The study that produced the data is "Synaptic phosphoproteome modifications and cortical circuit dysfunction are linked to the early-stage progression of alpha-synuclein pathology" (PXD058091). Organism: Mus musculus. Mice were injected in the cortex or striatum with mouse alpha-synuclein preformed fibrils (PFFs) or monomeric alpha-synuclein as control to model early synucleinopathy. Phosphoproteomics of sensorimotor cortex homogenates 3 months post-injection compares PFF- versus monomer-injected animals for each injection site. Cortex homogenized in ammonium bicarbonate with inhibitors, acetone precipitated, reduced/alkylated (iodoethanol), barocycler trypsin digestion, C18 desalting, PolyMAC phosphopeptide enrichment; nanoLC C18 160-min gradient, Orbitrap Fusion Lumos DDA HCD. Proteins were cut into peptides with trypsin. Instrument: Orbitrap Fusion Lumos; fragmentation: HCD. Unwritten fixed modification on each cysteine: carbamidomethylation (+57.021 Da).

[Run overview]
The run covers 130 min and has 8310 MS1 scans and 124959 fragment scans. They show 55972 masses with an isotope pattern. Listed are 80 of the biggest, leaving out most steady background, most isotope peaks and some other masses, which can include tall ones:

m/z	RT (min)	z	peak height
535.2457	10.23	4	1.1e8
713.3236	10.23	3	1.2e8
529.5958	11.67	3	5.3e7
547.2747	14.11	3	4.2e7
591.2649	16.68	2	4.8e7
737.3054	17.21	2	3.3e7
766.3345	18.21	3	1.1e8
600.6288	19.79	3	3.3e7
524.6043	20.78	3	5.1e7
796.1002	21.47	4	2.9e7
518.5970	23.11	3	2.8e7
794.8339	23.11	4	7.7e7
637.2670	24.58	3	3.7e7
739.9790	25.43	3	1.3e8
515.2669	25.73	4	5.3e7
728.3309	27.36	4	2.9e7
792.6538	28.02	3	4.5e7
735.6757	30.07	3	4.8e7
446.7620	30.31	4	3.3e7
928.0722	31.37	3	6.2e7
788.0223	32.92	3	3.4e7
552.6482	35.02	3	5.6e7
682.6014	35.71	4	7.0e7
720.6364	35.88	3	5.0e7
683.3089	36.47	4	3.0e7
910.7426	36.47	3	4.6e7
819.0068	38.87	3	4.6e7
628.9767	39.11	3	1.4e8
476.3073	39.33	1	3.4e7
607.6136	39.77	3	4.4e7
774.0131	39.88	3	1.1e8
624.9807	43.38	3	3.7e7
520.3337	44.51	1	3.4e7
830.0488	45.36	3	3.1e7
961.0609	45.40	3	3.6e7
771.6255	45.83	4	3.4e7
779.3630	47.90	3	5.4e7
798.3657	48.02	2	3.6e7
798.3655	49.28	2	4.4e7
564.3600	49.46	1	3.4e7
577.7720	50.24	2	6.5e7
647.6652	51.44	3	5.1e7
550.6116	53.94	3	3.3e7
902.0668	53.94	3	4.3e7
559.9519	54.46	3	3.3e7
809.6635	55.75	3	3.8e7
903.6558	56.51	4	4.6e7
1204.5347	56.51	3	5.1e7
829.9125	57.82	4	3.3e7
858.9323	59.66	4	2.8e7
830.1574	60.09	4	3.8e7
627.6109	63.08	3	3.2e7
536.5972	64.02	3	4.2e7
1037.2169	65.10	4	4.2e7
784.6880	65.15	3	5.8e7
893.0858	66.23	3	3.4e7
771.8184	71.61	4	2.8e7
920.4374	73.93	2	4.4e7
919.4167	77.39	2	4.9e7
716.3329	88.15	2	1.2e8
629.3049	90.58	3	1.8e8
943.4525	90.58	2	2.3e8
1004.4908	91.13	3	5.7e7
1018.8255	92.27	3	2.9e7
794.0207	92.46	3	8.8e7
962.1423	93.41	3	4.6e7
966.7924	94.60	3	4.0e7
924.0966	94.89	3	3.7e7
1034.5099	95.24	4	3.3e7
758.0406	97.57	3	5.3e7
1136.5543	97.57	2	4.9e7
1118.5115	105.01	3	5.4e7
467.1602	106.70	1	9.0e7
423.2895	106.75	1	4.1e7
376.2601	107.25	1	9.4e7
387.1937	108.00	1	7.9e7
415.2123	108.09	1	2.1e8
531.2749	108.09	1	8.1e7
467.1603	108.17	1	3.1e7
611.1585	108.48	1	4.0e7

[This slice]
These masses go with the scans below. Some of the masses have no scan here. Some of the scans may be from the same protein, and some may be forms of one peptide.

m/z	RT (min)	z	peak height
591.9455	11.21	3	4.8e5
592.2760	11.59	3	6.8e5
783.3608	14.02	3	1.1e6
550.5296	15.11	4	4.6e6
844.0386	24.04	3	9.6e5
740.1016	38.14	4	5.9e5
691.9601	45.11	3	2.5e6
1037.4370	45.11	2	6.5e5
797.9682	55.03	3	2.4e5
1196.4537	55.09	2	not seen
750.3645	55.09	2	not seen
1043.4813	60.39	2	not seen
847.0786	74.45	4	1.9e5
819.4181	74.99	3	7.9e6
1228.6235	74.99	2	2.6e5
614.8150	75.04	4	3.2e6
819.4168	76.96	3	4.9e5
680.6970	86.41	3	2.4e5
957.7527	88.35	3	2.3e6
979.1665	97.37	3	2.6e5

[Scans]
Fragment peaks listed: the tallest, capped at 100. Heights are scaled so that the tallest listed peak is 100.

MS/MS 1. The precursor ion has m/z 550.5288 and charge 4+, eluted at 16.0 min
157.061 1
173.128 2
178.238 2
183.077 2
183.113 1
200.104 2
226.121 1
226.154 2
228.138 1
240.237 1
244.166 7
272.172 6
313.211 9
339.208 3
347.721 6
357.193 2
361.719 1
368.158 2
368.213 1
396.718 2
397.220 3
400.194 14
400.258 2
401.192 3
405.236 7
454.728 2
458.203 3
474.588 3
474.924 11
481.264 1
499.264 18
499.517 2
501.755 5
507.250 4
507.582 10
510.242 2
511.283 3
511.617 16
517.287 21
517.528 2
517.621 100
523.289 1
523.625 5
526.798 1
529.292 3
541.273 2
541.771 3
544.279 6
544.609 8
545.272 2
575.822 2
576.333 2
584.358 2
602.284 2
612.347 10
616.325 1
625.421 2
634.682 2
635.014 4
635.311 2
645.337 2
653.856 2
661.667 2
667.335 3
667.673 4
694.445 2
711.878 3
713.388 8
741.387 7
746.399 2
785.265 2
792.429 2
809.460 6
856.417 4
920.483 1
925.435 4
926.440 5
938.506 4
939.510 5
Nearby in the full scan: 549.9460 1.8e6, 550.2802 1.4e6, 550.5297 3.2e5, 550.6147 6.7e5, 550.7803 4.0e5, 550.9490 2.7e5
Identified fragments:
- y2 +PK, 244.17
- y5 +PTS, 529.29
- y6 +S, 616.33
- y7 +P, 713.39
- y7 2+, 357.19
- y18 3+, 667.34
- b2 +AQ, 200.10
- b7, 741.39
- b9 +PT, 939.51
- y2-H2O, 226.15
- y5-H2O, 511.28
- b2-NH3, 183.08
- b4-NH3, 368.16
- b11-H2O 2+, 575.82
- b17-NH3 2+, 926.44
- y18 3+ 13C, 667.67
Best candidate: AQGQIRSPTKTHT(ph)PSPTSPK (35%) / AQGQIRSPTKT(ph)HTPSPTSPK (25%) / AQGQIRS(ph)PTKTHTPSPTSPK (20%) / AQGQIRSPT(ph)KTHTPSPTSPK (10%)
The site of the modification is ambiguous.

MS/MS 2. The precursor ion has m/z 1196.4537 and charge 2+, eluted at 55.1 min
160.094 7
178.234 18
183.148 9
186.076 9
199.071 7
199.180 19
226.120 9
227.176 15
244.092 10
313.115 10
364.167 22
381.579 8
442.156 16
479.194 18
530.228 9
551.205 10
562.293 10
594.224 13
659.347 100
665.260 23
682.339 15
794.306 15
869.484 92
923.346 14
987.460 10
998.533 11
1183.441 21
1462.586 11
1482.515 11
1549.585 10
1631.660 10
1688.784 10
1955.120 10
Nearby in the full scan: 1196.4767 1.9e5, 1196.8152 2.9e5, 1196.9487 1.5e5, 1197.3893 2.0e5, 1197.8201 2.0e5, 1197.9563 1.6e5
Identified fragments:
- y3 +GCK, 364.17
- y4 +D, 479.19
- y5 +D, 594.22
- y6 +A, 665.26
- y7 +E, 794.31
- y8 +E, 923.35
- y10 +ME, 1183.44
- b2 +IL, 227.18
- y13-H3PO4, 1482.52
- a2, 199.18
Best candidate: ILEGDNGLDS(ph)DMEEEADDGCK (90%)

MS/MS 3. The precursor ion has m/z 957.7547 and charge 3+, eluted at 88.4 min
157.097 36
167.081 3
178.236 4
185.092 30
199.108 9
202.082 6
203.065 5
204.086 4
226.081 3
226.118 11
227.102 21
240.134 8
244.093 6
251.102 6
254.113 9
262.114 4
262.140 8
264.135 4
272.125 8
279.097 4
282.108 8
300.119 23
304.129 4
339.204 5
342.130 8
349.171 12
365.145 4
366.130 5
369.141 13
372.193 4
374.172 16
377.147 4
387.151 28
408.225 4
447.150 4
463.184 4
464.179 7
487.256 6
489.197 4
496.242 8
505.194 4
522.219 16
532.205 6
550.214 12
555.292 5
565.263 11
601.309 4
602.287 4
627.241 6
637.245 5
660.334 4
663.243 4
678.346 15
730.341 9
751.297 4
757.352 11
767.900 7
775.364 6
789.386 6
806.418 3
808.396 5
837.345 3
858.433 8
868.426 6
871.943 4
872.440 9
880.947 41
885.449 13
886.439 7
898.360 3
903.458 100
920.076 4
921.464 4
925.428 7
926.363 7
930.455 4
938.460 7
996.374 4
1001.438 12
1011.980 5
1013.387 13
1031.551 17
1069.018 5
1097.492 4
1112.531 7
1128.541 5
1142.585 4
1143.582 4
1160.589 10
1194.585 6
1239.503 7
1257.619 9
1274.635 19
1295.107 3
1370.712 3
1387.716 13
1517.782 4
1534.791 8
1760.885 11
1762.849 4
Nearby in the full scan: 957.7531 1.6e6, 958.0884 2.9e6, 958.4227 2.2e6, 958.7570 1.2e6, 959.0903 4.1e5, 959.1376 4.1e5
Identified fragments:
- y2 +DK, 262.14
- y3 +S, 349.17
- y4 +F, 496.24
- y5 +S(ph), 663.24
- y8 +PQL, 1001.44
- y9 2+ +K, 565.26
- b2 +SP, 185.09
- b3 +S, 272.13
- b4 +D, 387.15
- b5 +Y, 550.21
- b6 +S, 637.25
- b7 +N, 751.30
- b8 +F, 898.36
- b9 +D, 1013.39
- b11 +PE, 1239.50
- y6-H3PO4, 678.35
- y7-H3PO4, 806.42
- y8-H3PO4, 903.46
- y9-H3PO4, 1031.55
- y10-H3PO4, 1160.59
- y11-H3PO4, 1274.64
- y12-H3PO4, 1387.72
- y13-H3PO4, 1534.79
- y13-H3PO4 2+, 767.90
- y15-H3PO4, 1760.89
- y15-H3PO4 2+, 880.95
- y16-H3PO4 2+, 938.46
- y17-H3PO4 2+, 1011.98
- y18-H3PO4 2+, 1069.02
- y19-H3PO4 2+, 1112.53
- y22-H3PO4 2+, 1295.11
- b2-H2O, 167.08
- b3-H2O, 254.11
- b4-H2O, 369.14
- b5-H2O, 532.21
- b9-NH3, 996.37
- a2, 157.10
- a5, 522.22
- internal-PE-CO, 199.11
- internal-SN, 202.08
- internal-SD, 203.07
- internal-NE-H2O, 226.08
- internal-PQ, 226.12
- internal-PE, 227.10
- internal-NE, 244.09
- internal-YS, 251.10
- internal-DY, 279.10
- internal-PSD-H2O, 282.11
- internal-PSD, 300.12
- internal-PQL, 339.20
- internal-DPE, 342.13
- internal-YSN, 365.15
- internal-SDY, 366.13
- internal-PEF, 374.17
- internal-NFD, 377.15
- internal-PSDY, 463.18
- internal-SNFD, 464.18
- internal-PEFL, 487.26
- internal-FDPE, 489.20
- internal-PEFLNE, 730.34
Best candidate: SPSDYSNFDPEFLNEKPQLS(ph)FSDK (99%)

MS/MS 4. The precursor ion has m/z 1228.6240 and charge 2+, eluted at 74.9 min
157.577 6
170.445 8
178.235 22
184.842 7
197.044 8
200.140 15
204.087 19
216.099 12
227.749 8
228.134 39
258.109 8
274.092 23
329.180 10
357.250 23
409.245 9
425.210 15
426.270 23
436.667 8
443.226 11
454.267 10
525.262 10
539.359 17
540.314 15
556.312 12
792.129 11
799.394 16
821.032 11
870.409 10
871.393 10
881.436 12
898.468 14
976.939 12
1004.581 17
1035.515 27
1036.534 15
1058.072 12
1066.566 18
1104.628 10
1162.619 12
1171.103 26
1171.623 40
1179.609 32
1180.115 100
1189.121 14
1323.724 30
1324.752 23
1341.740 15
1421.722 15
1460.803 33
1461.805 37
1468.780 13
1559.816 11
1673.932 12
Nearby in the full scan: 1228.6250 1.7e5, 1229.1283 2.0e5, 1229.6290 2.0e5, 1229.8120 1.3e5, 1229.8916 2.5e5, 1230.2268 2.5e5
Identified fragments:
- y3 +PLK, 357.25
- y12, 1421.72
- b2 +NL, 228.13
- b4 +SQ, 443.23
- b5 +I, 556.31
- b7 +EN, 799.39
- b8 +V, 898.47
- b9 +H, 1035.52
- y4-H3PO4, 426.27
- y5-H3PO4, 539.36
- y9-H3PO4, 1004.58
- y12-H3PO4, 1323.72
- y13-H3PO4, 1460.80
- y15-H3PO4, 1673.93
- b4-H2O, 425.21
- b8-NH3, 881.44
- a2, 200.14
- y13-H3PO4 13C, 1461.81
Best candidate: NLSQIENVHGYVLQSHIS(ph)PLK (98%)

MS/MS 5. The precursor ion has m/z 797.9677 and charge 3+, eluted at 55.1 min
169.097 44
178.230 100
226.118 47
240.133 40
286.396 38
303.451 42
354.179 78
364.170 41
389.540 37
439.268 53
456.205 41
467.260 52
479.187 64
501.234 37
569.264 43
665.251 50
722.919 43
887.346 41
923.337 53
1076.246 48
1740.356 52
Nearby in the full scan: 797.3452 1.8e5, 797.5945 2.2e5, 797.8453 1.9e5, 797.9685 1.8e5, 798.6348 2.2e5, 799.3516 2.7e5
The same neutral mass as scan 2, in a different charge state and at about the same time. The peaks in common include that scan's y3, y4, y6 and y8.
Identified fragments:
- y3 +GCK, 364.17
- y4 +D, 479.19
- y6 +AD, 665.25
- y8 +EE, 923.34
Best candidate: ILEGDNGLDS(ph)DMEEEADDGCK (60%)

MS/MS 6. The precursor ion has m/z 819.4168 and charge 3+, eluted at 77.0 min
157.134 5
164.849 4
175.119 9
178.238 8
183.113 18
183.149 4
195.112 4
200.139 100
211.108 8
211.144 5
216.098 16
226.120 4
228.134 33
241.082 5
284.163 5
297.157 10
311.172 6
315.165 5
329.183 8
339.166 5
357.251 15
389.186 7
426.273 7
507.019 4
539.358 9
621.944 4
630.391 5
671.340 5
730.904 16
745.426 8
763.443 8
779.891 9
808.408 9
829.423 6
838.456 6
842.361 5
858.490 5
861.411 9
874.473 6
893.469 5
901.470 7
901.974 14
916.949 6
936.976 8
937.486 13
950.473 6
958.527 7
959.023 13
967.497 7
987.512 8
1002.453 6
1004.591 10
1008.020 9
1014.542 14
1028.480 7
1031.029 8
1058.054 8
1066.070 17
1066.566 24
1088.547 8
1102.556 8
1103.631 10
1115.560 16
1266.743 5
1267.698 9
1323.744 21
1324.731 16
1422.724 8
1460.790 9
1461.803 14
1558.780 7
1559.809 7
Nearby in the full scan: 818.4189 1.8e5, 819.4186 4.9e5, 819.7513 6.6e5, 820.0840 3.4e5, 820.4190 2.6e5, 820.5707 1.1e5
Identified fragments:
- y3 +PLK, 357.25
- y7, 861.41
- y9 +LQ, 1102.56
- y13, 1558.78
- y13 2+, 779.89
- y14 2+ +V, 829.42
- b2 +NL, 228.13
- b3 +S, 315.17
- y4-H3PO4, 426.27
- y5-H3PO4, 539.36
- y7-H3PO4, 763.44
- y9-H3PO4, 1004.59
- y11-H3PO4, 1266.74
- y12-H3PO4, 1323.74
- y13-H3PO4, 1460.79
- y13-H3PO4 2+, 730.90
- y16-H3PO4 2+, 901.97
- y17-H3PO4 2+, 958.53
- y19-H3PO4 2+, 1066.07
- b2-NH3, 211.11
- b3-H2O, 297.16
- a2, 200.14
- internal-PL-CO, 183.15
- internal-PL, 211.14
- internal-SQ, 216.10
- internal-LSQ-H2O, 311.17
- internal-LSQ, 329.18
- y17-H3PO4 2+ 13C, 959.02
- y19-H3PO4 2+ 13C, 1066.57
- y13-H3PO4 13C, 1461.80
Best candidate: NLSQIENVHGYVLQSHIS(ph)PLK (98%)

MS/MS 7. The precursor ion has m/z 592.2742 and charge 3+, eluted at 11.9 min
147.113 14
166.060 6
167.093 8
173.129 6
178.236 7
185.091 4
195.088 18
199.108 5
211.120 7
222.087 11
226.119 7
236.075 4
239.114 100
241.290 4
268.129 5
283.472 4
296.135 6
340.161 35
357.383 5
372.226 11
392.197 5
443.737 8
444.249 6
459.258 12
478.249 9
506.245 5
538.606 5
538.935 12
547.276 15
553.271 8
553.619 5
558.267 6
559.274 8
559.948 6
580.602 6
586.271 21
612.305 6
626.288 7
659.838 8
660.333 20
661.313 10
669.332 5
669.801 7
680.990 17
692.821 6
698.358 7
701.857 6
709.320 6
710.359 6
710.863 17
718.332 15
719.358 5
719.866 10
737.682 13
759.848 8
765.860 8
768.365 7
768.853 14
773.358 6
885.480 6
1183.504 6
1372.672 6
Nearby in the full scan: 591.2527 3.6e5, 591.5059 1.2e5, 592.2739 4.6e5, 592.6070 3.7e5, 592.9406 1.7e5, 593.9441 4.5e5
Identified fragments:
- y1 +K, 147.11
- y3 +PQ, 372.23
- y4 +S, 459.26
- y6 +SN(deam), 661.31
- y8 2+ +PK, 443.74
- y12 2+, 669.80
- y13 2+ +P, 718.33
- y14 2+ +T, 768.85
- b2 +TH, 239.11
- b3 +T, 340.16
- y9-H2O 2+, 478.25
- y13-H3PO4 2+, 669.33
- y13-H2O 2+, 709.32
- y14-H3PO4 2+, 719.87
- y14-H2O 2+, 759.85
- b11-H2O, 1183.50
- b15-H3PO4 2+, 765.86
- a2, 211.12
- parent-H2O 3+, 586.27
- internal-SP, 185.09
- internal-TP, 199.11
- internal-PQ, 226.12
Best candidate: THTPS(ph)PTSPKSN(deam)SPQK (85%)

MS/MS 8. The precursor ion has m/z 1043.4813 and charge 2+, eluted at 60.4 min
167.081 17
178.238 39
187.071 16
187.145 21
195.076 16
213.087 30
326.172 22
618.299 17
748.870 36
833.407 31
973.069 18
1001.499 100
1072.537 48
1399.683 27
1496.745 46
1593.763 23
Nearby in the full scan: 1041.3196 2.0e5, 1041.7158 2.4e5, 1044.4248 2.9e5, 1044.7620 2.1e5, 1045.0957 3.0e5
Identified fragments:
- y8, 833.41
- y10 +PA, 1001.50
- y11 +A, 1072.54
- y14 +PTE, 1399.68
- y15 +P, 1496.75
- y15 2+, 748.87
- b2 +PD, 213.09
- b3 +L, 326.17
- b2-H2O, 195.08
Best candidate: PDLPS(ph)PPTEAPAPASNTSTR (90%)

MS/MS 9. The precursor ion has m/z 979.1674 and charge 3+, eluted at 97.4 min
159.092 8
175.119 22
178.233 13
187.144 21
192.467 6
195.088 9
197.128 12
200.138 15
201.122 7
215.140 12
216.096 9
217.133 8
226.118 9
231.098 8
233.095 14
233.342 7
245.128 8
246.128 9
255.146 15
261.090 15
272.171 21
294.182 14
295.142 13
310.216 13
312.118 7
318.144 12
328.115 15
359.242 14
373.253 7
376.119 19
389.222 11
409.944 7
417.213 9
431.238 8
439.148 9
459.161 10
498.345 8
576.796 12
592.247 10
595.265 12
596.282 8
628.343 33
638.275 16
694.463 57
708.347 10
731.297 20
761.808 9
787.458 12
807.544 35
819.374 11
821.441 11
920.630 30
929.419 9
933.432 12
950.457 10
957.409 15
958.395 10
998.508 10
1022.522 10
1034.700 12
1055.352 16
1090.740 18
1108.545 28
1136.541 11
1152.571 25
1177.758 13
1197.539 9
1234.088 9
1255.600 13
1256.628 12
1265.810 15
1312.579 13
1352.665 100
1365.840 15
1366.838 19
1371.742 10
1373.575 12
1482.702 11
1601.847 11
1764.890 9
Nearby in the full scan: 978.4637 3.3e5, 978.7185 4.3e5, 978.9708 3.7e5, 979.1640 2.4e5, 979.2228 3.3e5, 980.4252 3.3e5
Identified fragments:
- y1 +R, 175.12
- y2 +P, 272.17
- y4 +LL, 498.35
- y6 +PV, 694.46
- y7 +L, 807.54
- y8 +L, 920.63
- y10 +GL, 1090.74
- y11 +S, 1177.76
- y13 +TS, 1365.84
- b9, 1055.35
- y2-NH3, 255.15
- b7-H3PO4, 731.30
- b9-H3PO4, 957.41
- b13-H3PO4, 1373.58
- internal-PGY, 318.14
- internal-PGYV, 417.21
- y13 13C, 1366.84
Best candidate: SDSRSES(ph)PEPGYVVTSSGLLLPVLLPR (45%) / S(ph)DSRSESPEPGYVVTSSGLLLPVLLPR (20%) / SDSRS(ph)ESPEPGYVVTSSGLLLPVLLPR (10%) / SDS(ph)RSESPEPGYVVTSSGLLLPVLLPR (10%)
The site of the modification is ambiguous.

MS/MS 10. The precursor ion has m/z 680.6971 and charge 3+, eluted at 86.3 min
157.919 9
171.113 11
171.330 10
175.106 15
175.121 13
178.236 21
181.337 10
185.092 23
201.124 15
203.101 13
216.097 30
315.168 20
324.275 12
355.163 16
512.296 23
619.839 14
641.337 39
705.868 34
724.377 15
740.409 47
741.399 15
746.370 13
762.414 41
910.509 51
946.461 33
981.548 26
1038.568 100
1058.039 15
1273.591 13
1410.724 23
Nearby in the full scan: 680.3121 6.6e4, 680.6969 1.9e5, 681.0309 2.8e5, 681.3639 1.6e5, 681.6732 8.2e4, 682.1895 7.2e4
Identified fragments:
- y1 +R, 175.12
- y4 +HLS, 512.30
- y5 +E, 641.34
- y6 +V, 740.41
- y8 +GI, 910.51
- y9 +A, 981.55
- y10 +G, 1038.57
- y12 2+ +SL, 619.84
- y14 +GD, 1410.72
- y14 2+, 705.87
- y15 2+ +L, 762.41
- b2 +TT, 203.10
- b2-H2O, 185.09
- a2, 175.11
- internal-LG, 171.11
- internal-SL, 201.12
- internal-TN, 216.10
- internal-TNV, 315.17
Best candidate: TTTNVLGDSLGAGIVEHLSR (99%)

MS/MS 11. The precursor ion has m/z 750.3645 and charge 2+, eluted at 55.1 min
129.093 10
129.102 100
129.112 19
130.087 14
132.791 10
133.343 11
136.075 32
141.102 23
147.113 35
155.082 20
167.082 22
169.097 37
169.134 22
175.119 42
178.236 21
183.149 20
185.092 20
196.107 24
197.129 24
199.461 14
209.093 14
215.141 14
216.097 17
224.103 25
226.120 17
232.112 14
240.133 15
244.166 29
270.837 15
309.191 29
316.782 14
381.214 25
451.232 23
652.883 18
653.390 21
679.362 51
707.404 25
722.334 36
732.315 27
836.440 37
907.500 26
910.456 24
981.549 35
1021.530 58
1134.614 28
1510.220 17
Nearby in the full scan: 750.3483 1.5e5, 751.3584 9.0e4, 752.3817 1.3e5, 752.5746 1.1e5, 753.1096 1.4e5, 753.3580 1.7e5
Identified fragments:
- y1 +K, 147.11
- y3 +YA, 381.21
- y6 +VVQ, 707.40
- y7 +E, 836.44
- y8 +A, 907.50
- y9 +N, 1021.53
- y10 +L, 1134.61
- y1-H2O, 129.10
- y1-NH3, 130.09
- immonium Y, 136.08
Best candidate: TS(ph)PLNAEVVQYAK (75%) / T(ph)SPLNAEVVQYAK (25%)
The site of the modification is ambiguous.

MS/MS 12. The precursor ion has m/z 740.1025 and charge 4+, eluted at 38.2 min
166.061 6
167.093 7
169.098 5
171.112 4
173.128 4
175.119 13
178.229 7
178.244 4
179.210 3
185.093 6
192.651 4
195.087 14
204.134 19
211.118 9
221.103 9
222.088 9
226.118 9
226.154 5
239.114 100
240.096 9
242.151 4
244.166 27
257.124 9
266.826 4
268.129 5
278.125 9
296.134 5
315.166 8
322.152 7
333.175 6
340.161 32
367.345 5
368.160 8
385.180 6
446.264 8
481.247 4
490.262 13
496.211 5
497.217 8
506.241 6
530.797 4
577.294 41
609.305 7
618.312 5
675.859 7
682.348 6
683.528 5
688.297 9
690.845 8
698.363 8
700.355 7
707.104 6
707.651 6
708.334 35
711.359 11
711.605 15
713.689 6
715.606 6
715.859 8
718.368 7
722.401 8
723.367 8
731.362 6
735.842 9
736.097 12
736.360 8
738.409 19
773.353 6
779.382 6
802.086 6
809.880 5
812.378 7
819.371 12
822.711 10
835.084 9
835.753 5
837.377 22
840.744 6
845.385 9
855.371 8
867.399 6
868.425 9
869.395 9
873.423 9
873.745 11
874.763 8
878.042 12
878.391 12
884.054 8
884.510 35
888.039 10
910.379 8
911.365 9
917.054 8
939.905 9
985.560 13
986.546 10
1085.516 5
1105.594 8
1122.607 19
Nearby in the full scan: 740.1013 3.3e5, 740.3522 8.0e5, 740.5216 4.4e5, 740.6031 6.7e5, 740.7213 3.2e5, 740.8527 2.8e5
Identified fragments:
- y2 +GK, 204.13
- y3 +E, 333.18
- y3 2+, 167.09
- y4 +L, 446.26
- y8, 884.51
- y9 +T, 985.56
- y10 +H, 1122.61
- y13 2+ +PQK, 738.41
- y23 3+, 873.42
- b2 +TH, 239.11
- b3 +T, 340.16
- y3-H2O, 315.17
- y10-NH3, 1105.59
- b2-H2O, 221.10
- b3-H2O, 322.15
- b5-H3PO4, 506.24
- b12-H3PO4 2+, 609.31
- b16-H3PO4 2+, 869.40
- a2, 211.12
- parent-H3PO4 4+, 715.61
- parent-NH3 4+, 735.84
- parent-H3PO4 4+ 13C, 715.86
- parent-NH3 4+ 13C, 736.10
Best candidate: THTPS(ph)PTSPKSNS(ph)PQKHTPVLELEGK (25%) / THTPS(ph)PTS(ph)PKSNSPQKHTPVLELEGK (20%) / THTPSPTS(ph)PKSNS(ph)PQKHTPVLELEGK (20%) / THTPSPTSPKS(ph)NS(ph)PQKHTPVLELEGK (10%)
The site of the modification is ambiguous.

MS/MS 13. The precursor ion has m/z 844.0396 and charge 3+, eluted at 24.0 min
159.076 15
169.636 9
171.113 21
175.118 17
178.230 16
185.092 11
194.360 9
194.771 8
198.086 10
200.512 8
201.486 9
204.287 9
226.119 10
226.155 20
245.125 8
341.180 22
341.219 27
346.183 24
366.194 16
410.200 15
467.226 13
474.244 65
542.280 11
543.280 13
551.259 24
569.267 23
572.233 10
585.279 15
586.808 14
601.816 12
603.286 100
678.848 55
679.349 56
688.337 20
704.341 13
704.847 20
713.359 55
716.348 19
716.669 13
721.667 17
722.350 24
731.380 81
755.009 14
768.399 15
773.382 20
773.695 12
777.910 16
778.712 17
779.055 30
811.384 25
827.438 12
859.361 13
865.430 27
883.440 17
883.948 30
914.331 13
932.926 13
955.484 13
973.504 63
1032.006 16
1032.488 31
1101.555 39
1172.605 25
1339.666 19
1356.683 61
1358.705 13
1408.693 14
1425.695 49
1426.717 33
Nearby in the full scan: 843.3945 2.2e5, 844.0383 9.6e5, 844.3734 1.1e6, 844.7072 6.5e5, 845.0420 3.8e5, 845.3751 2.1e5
Identified fragments:
- y1 +R, 175.12
- y3 +GN, 346.18
- y4 +Q, 474.24
- y5 +E, 603.29
- y6 +K, 731.38
- y6 2+, 366.19
- y8 +EL, 973.50
- y9 +Q, 1101.56
- y10 +A, 1172.61
- y10 2+, 586.81
- y12 +PS, 1356.68
- y12 2+, 678.85
- b2 +LG, 171.11
- y5-H2O, 585.28
- y6-H2O, 713.36
- y7-NH3, 827.44
- y8-H2O, 955.48
- y9-H2O 2+, 542.28
- y12-NH3, 1339.67
- y13-H3PO4, 1425.70
- y16-H3PO4 2+, 883.44
- b8-H3PO4, 569.27
- parent-H3PO4 3+, 811.38
- internal-GT, 159.08
- internal-PS, 185.09
- internal-PDK, 341.18
- y12 2+ 13C, 679.35
- y16-H3PO4 2+ 13C, 883.95
Best candidate: LGTGGGGS(ph)PDKS(ph)PSAQELKEQGNR (65%) / LGT(ph)GGGGSPDKS(ph)PSAQELKEQGNR (35%)
The site of the modification is ambiguous.

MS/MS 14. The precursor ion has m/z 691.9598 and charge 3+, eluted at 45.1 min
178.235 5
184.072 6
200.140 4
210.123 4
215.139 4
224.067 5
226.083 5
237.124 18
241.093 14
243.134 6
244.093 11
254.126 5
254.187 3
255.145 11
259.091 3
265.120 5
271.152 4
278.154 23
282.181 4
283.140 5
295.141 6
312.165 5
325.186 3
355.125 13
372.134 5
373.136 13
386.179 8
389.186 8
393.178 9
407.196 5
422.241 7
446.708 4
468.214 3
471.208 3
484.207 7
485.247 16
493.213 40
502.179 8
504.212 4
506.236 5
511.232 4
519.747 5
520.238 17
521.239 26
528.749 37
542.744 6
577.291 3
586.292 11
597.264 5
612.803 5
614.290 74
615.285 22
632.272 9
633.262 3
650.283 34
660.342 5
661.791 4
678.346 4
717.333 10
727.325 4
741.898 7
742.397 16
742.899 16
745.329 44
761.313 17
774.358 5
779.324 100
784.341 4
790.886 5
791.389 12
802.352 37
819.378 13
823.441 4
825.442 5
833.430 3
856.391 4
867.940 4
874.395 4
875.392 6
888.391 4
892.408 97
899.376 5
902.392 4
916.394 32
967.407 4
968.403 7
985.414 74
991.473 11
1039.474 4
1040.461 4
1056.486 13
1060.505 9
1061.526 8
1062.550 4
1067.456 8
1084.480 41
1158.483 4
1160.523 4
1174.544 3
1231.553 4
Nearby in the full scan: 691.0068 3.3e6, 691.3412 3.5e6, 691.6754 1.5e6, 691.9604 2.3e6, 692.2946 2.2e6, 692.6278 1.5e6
Identified fragments:
- y2 +MK, 278.15
- y3 +E, 407.20
- y4 +N, 521.24
- y5 +E, 650.28
- y6 +E, 779.32
- y7 +I, 892.41
- y7 2+, 446.71
- y8 +V, 991.47
- y9 +S(ph), 1158.48
- b2 +NR, 271.15
- b3 +D, 386.18
- b4 +V, 485.25
- b5 +E, 614.29
- b6 +M, 745.33
- b7 +G, 802.35
- b8 +N, 916.39
- y3-H2O, 389.19
- y4-NH3, 504.21
- y5-H2O, 632.27
- y5-NH3, 633.26
- y6-H2O, 761.31
- y7-H2O, 874.40
- y9-H3PO4, 1060.51
- y10-H3PO4, 1174.54
- y11-H3PO4, 1231.55
- b2-NH3, 254.13
- b5-NH3, 597.26
- b6-H2O, 727.33
- b7-H2O, 784.34
- b8-NH3, 899.38
- b9-H3PO4, 985.41
- b9-H3PO4 2+, 493.21
- b10-H3PO4, 1084.48
- b10-H3PO4 2+, 542.74
- a5, 586.29
- a6, 717.33
- a7, 774.36
- internal-IE-CO, 215.14
- internal-EN-H2O, 226.08
- internal-IE, 243.13
- internal-EN, 244.09
- internal-EE, 259.09
- internal-EEN-H2O, 355.13
- internal-EEN, 373.14
- internal-EENE, 502.18
Best candidate: NRDVEMGNS(ph)VIEENEMK (99%)

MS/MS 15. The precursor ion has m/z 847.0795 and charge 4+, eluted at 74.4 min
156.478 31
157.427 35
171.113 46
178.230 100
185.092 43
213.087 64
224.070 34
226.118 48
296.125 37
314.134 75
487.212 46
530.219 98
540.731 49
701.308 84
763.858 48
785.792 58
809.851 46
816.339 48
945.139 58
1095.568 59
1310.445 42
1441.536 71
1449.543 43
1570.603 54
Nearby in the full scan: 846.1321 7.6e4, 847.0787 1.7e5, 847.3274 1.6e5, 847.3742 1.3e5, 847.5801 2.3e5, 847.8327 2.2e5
Identified fragments:
- y5, 701.31
- y6 +D, 816.34
- y8 2+ +YT, 540.73
- y11 +MDD, 1441.54
- y12 +E, 1570.60
- y12 2+, 785.79
- b3-H3PO4, 296.13
- b15-H3PO4 2+, 809.85
Best candidate: T(ph)PDTDFTGHSLFDSDVEMDDYTDHEQCK (55%) / TPDTDFTGHS(ph)LFDSDVEMDDYTDHEQCK (15%) / TPDTDFTGHSLFDS(ph)DVEMDDYTDHEQCK (10%) / TPDTDFT(ph)GHSLFDSDVEMDDYTDHEQCK (5%)
The site of the modification is ambiguous.

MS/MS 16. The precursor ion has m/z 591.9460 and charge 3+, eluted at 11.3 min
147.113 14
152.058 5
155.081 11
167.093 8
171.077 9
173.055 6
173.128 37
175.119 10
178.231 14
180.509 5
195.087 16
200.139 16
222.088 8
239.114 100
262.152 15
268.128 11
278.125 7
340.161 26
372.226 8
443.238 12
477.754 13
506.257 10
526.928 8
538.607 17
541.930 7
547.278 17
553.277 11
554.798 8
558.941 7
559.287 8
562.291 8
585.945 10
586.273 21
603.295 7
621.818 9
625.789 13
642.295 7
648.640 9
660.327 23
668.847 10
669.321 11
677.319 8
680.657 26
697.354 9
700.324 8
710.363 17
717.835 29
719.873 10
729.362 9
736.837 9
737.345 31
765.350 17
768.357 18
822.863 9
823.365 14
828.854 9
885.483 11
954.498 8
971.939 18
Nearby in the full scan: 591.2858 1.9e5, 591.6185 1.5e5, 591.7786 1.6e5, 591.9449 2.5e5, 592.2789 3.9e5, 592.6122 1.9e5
Compared with scan 7, the neutral mass is about 0.98 Da lighter. The peaks in common include that scan's b2, b3, y1 and y3. Moved by the same mass, divided by the ion's charge: that scan's y6 to 660.33, y8 2+ to 443.24, y12 2+ to 669.32, y13 2+ to 717.84, y14 2+ to 768.36.
Identified fragments:
- y1 +K, 147.11
- y3 +PQ, 372.23
- y6 +SNS, 660.33
- y8 +PK, 885.48
- y8 2+, 443.24
- y11 2+ +PTS(ph), 625.79
- y12 2+ +S, 669.32
- y13 2+ +P, 717.84
- y14 2+ +T, 768.36
- b2 +TH, 239.11
- b3 +T, 340.16
- y9-H3PO4, 954.50
- y9-H3PO4 2+, 477.75
- y13-H3PO4 2+, 668.85
- b6-H2O, 603.30
- parent-H3PO4 3+, 559.29
- parent-H2O 3+, 585.95
- parent-NH3 3+, 586.27
Best candidate: THTPSPTS(ph)PKSNSPQK (98%)

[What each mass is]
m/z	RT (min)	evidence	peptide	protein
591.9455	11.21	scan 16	THTPSPTS(ph)PKSNSPQK	Cap2
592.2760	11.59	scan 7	THTPS(ph)PTSPKSN(deam)SPQK	Cap2
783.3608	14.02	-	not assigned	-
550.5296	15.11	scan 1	AQGQIRSPTKTHT(ph)PSPTSPK (site uncertain)	Cap2
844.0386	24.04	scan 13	LGTGGGGS(ph)PDKS(ph)PSAQELKEQGNR (site uncertain)	Stub1
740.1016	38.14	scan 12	THTPS(ph)PTSPKSNS(ph)PQKHTPVLELEGK (only a guess)	Cap2, if the peptide is right
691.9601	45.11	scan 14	NRDVEMGNS(ph)VIEENEMK	Slc1a3
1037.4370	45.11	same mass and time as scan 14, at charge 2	NRDVEMGNS(ph)VIEENEMK	Slc1a3
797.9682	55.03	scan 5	ILEGDNGLDS(ph)DMEEEADDGCK (uncertain)	Caap1, if the peptide is right
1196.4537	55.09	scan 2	ILEGDNGLDS(ph)DMEEEADDGCK	Caap1
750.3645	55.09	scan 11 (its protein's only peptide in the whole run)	TS(ph)PLNAEVVQYAK (site uncertain)	Fbxl4 (rests on one peptide)
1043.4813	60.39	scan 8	PDLPS(ph)PPTEAPAPASNTSTR	Tom1l2
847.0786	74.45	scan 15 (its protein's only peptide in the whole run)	T(ph)PDTDFTGHSLFDSDVEMDDYTDHEQCK (site uncertain)	Faxc (rests on one peptide)
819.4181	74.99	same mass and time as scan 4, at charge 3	NLSQIENVHGYVLQSHIS(ph)PLK	Dlg2
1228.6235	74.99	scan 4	NLSQIENVHGYVLQSHIS(ph)PLK	Dlg2
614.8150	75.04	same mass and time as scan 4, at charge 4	NLSQIENVHGYVLQSHIS(ph)PLK	Dlg2
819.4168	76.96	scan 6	NLSQIENVHGYVLQSHIS(ph)PLK	Dlg2
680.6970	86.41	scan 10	TTTNVLGDSLGAGIVEHLSR	Slc1a3
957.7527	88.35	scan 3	SPSDYSNFDPEFLNEKPQLS(ph)FSDK	Prkcd
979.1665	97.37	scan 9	SDSRSES(ph)PEPGYVVTSSGLLLPVLLPR (site uncertain)	Als2

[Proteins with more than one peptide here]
- Scans 1, 7 and 16: 2 peptides of Adenylyl cyclase-associated protein 2 (Cap2, Q9CYT6). These scans cover residues 294-319 of its 476 residues. Scan 12 may belong here too.
- Scans 10 and 14: 2 peptides of Excitatory amino acid transporter 1 (Slc1a3, P56564). These scans cover residues 480-499 and 504-520 of its 543 residues.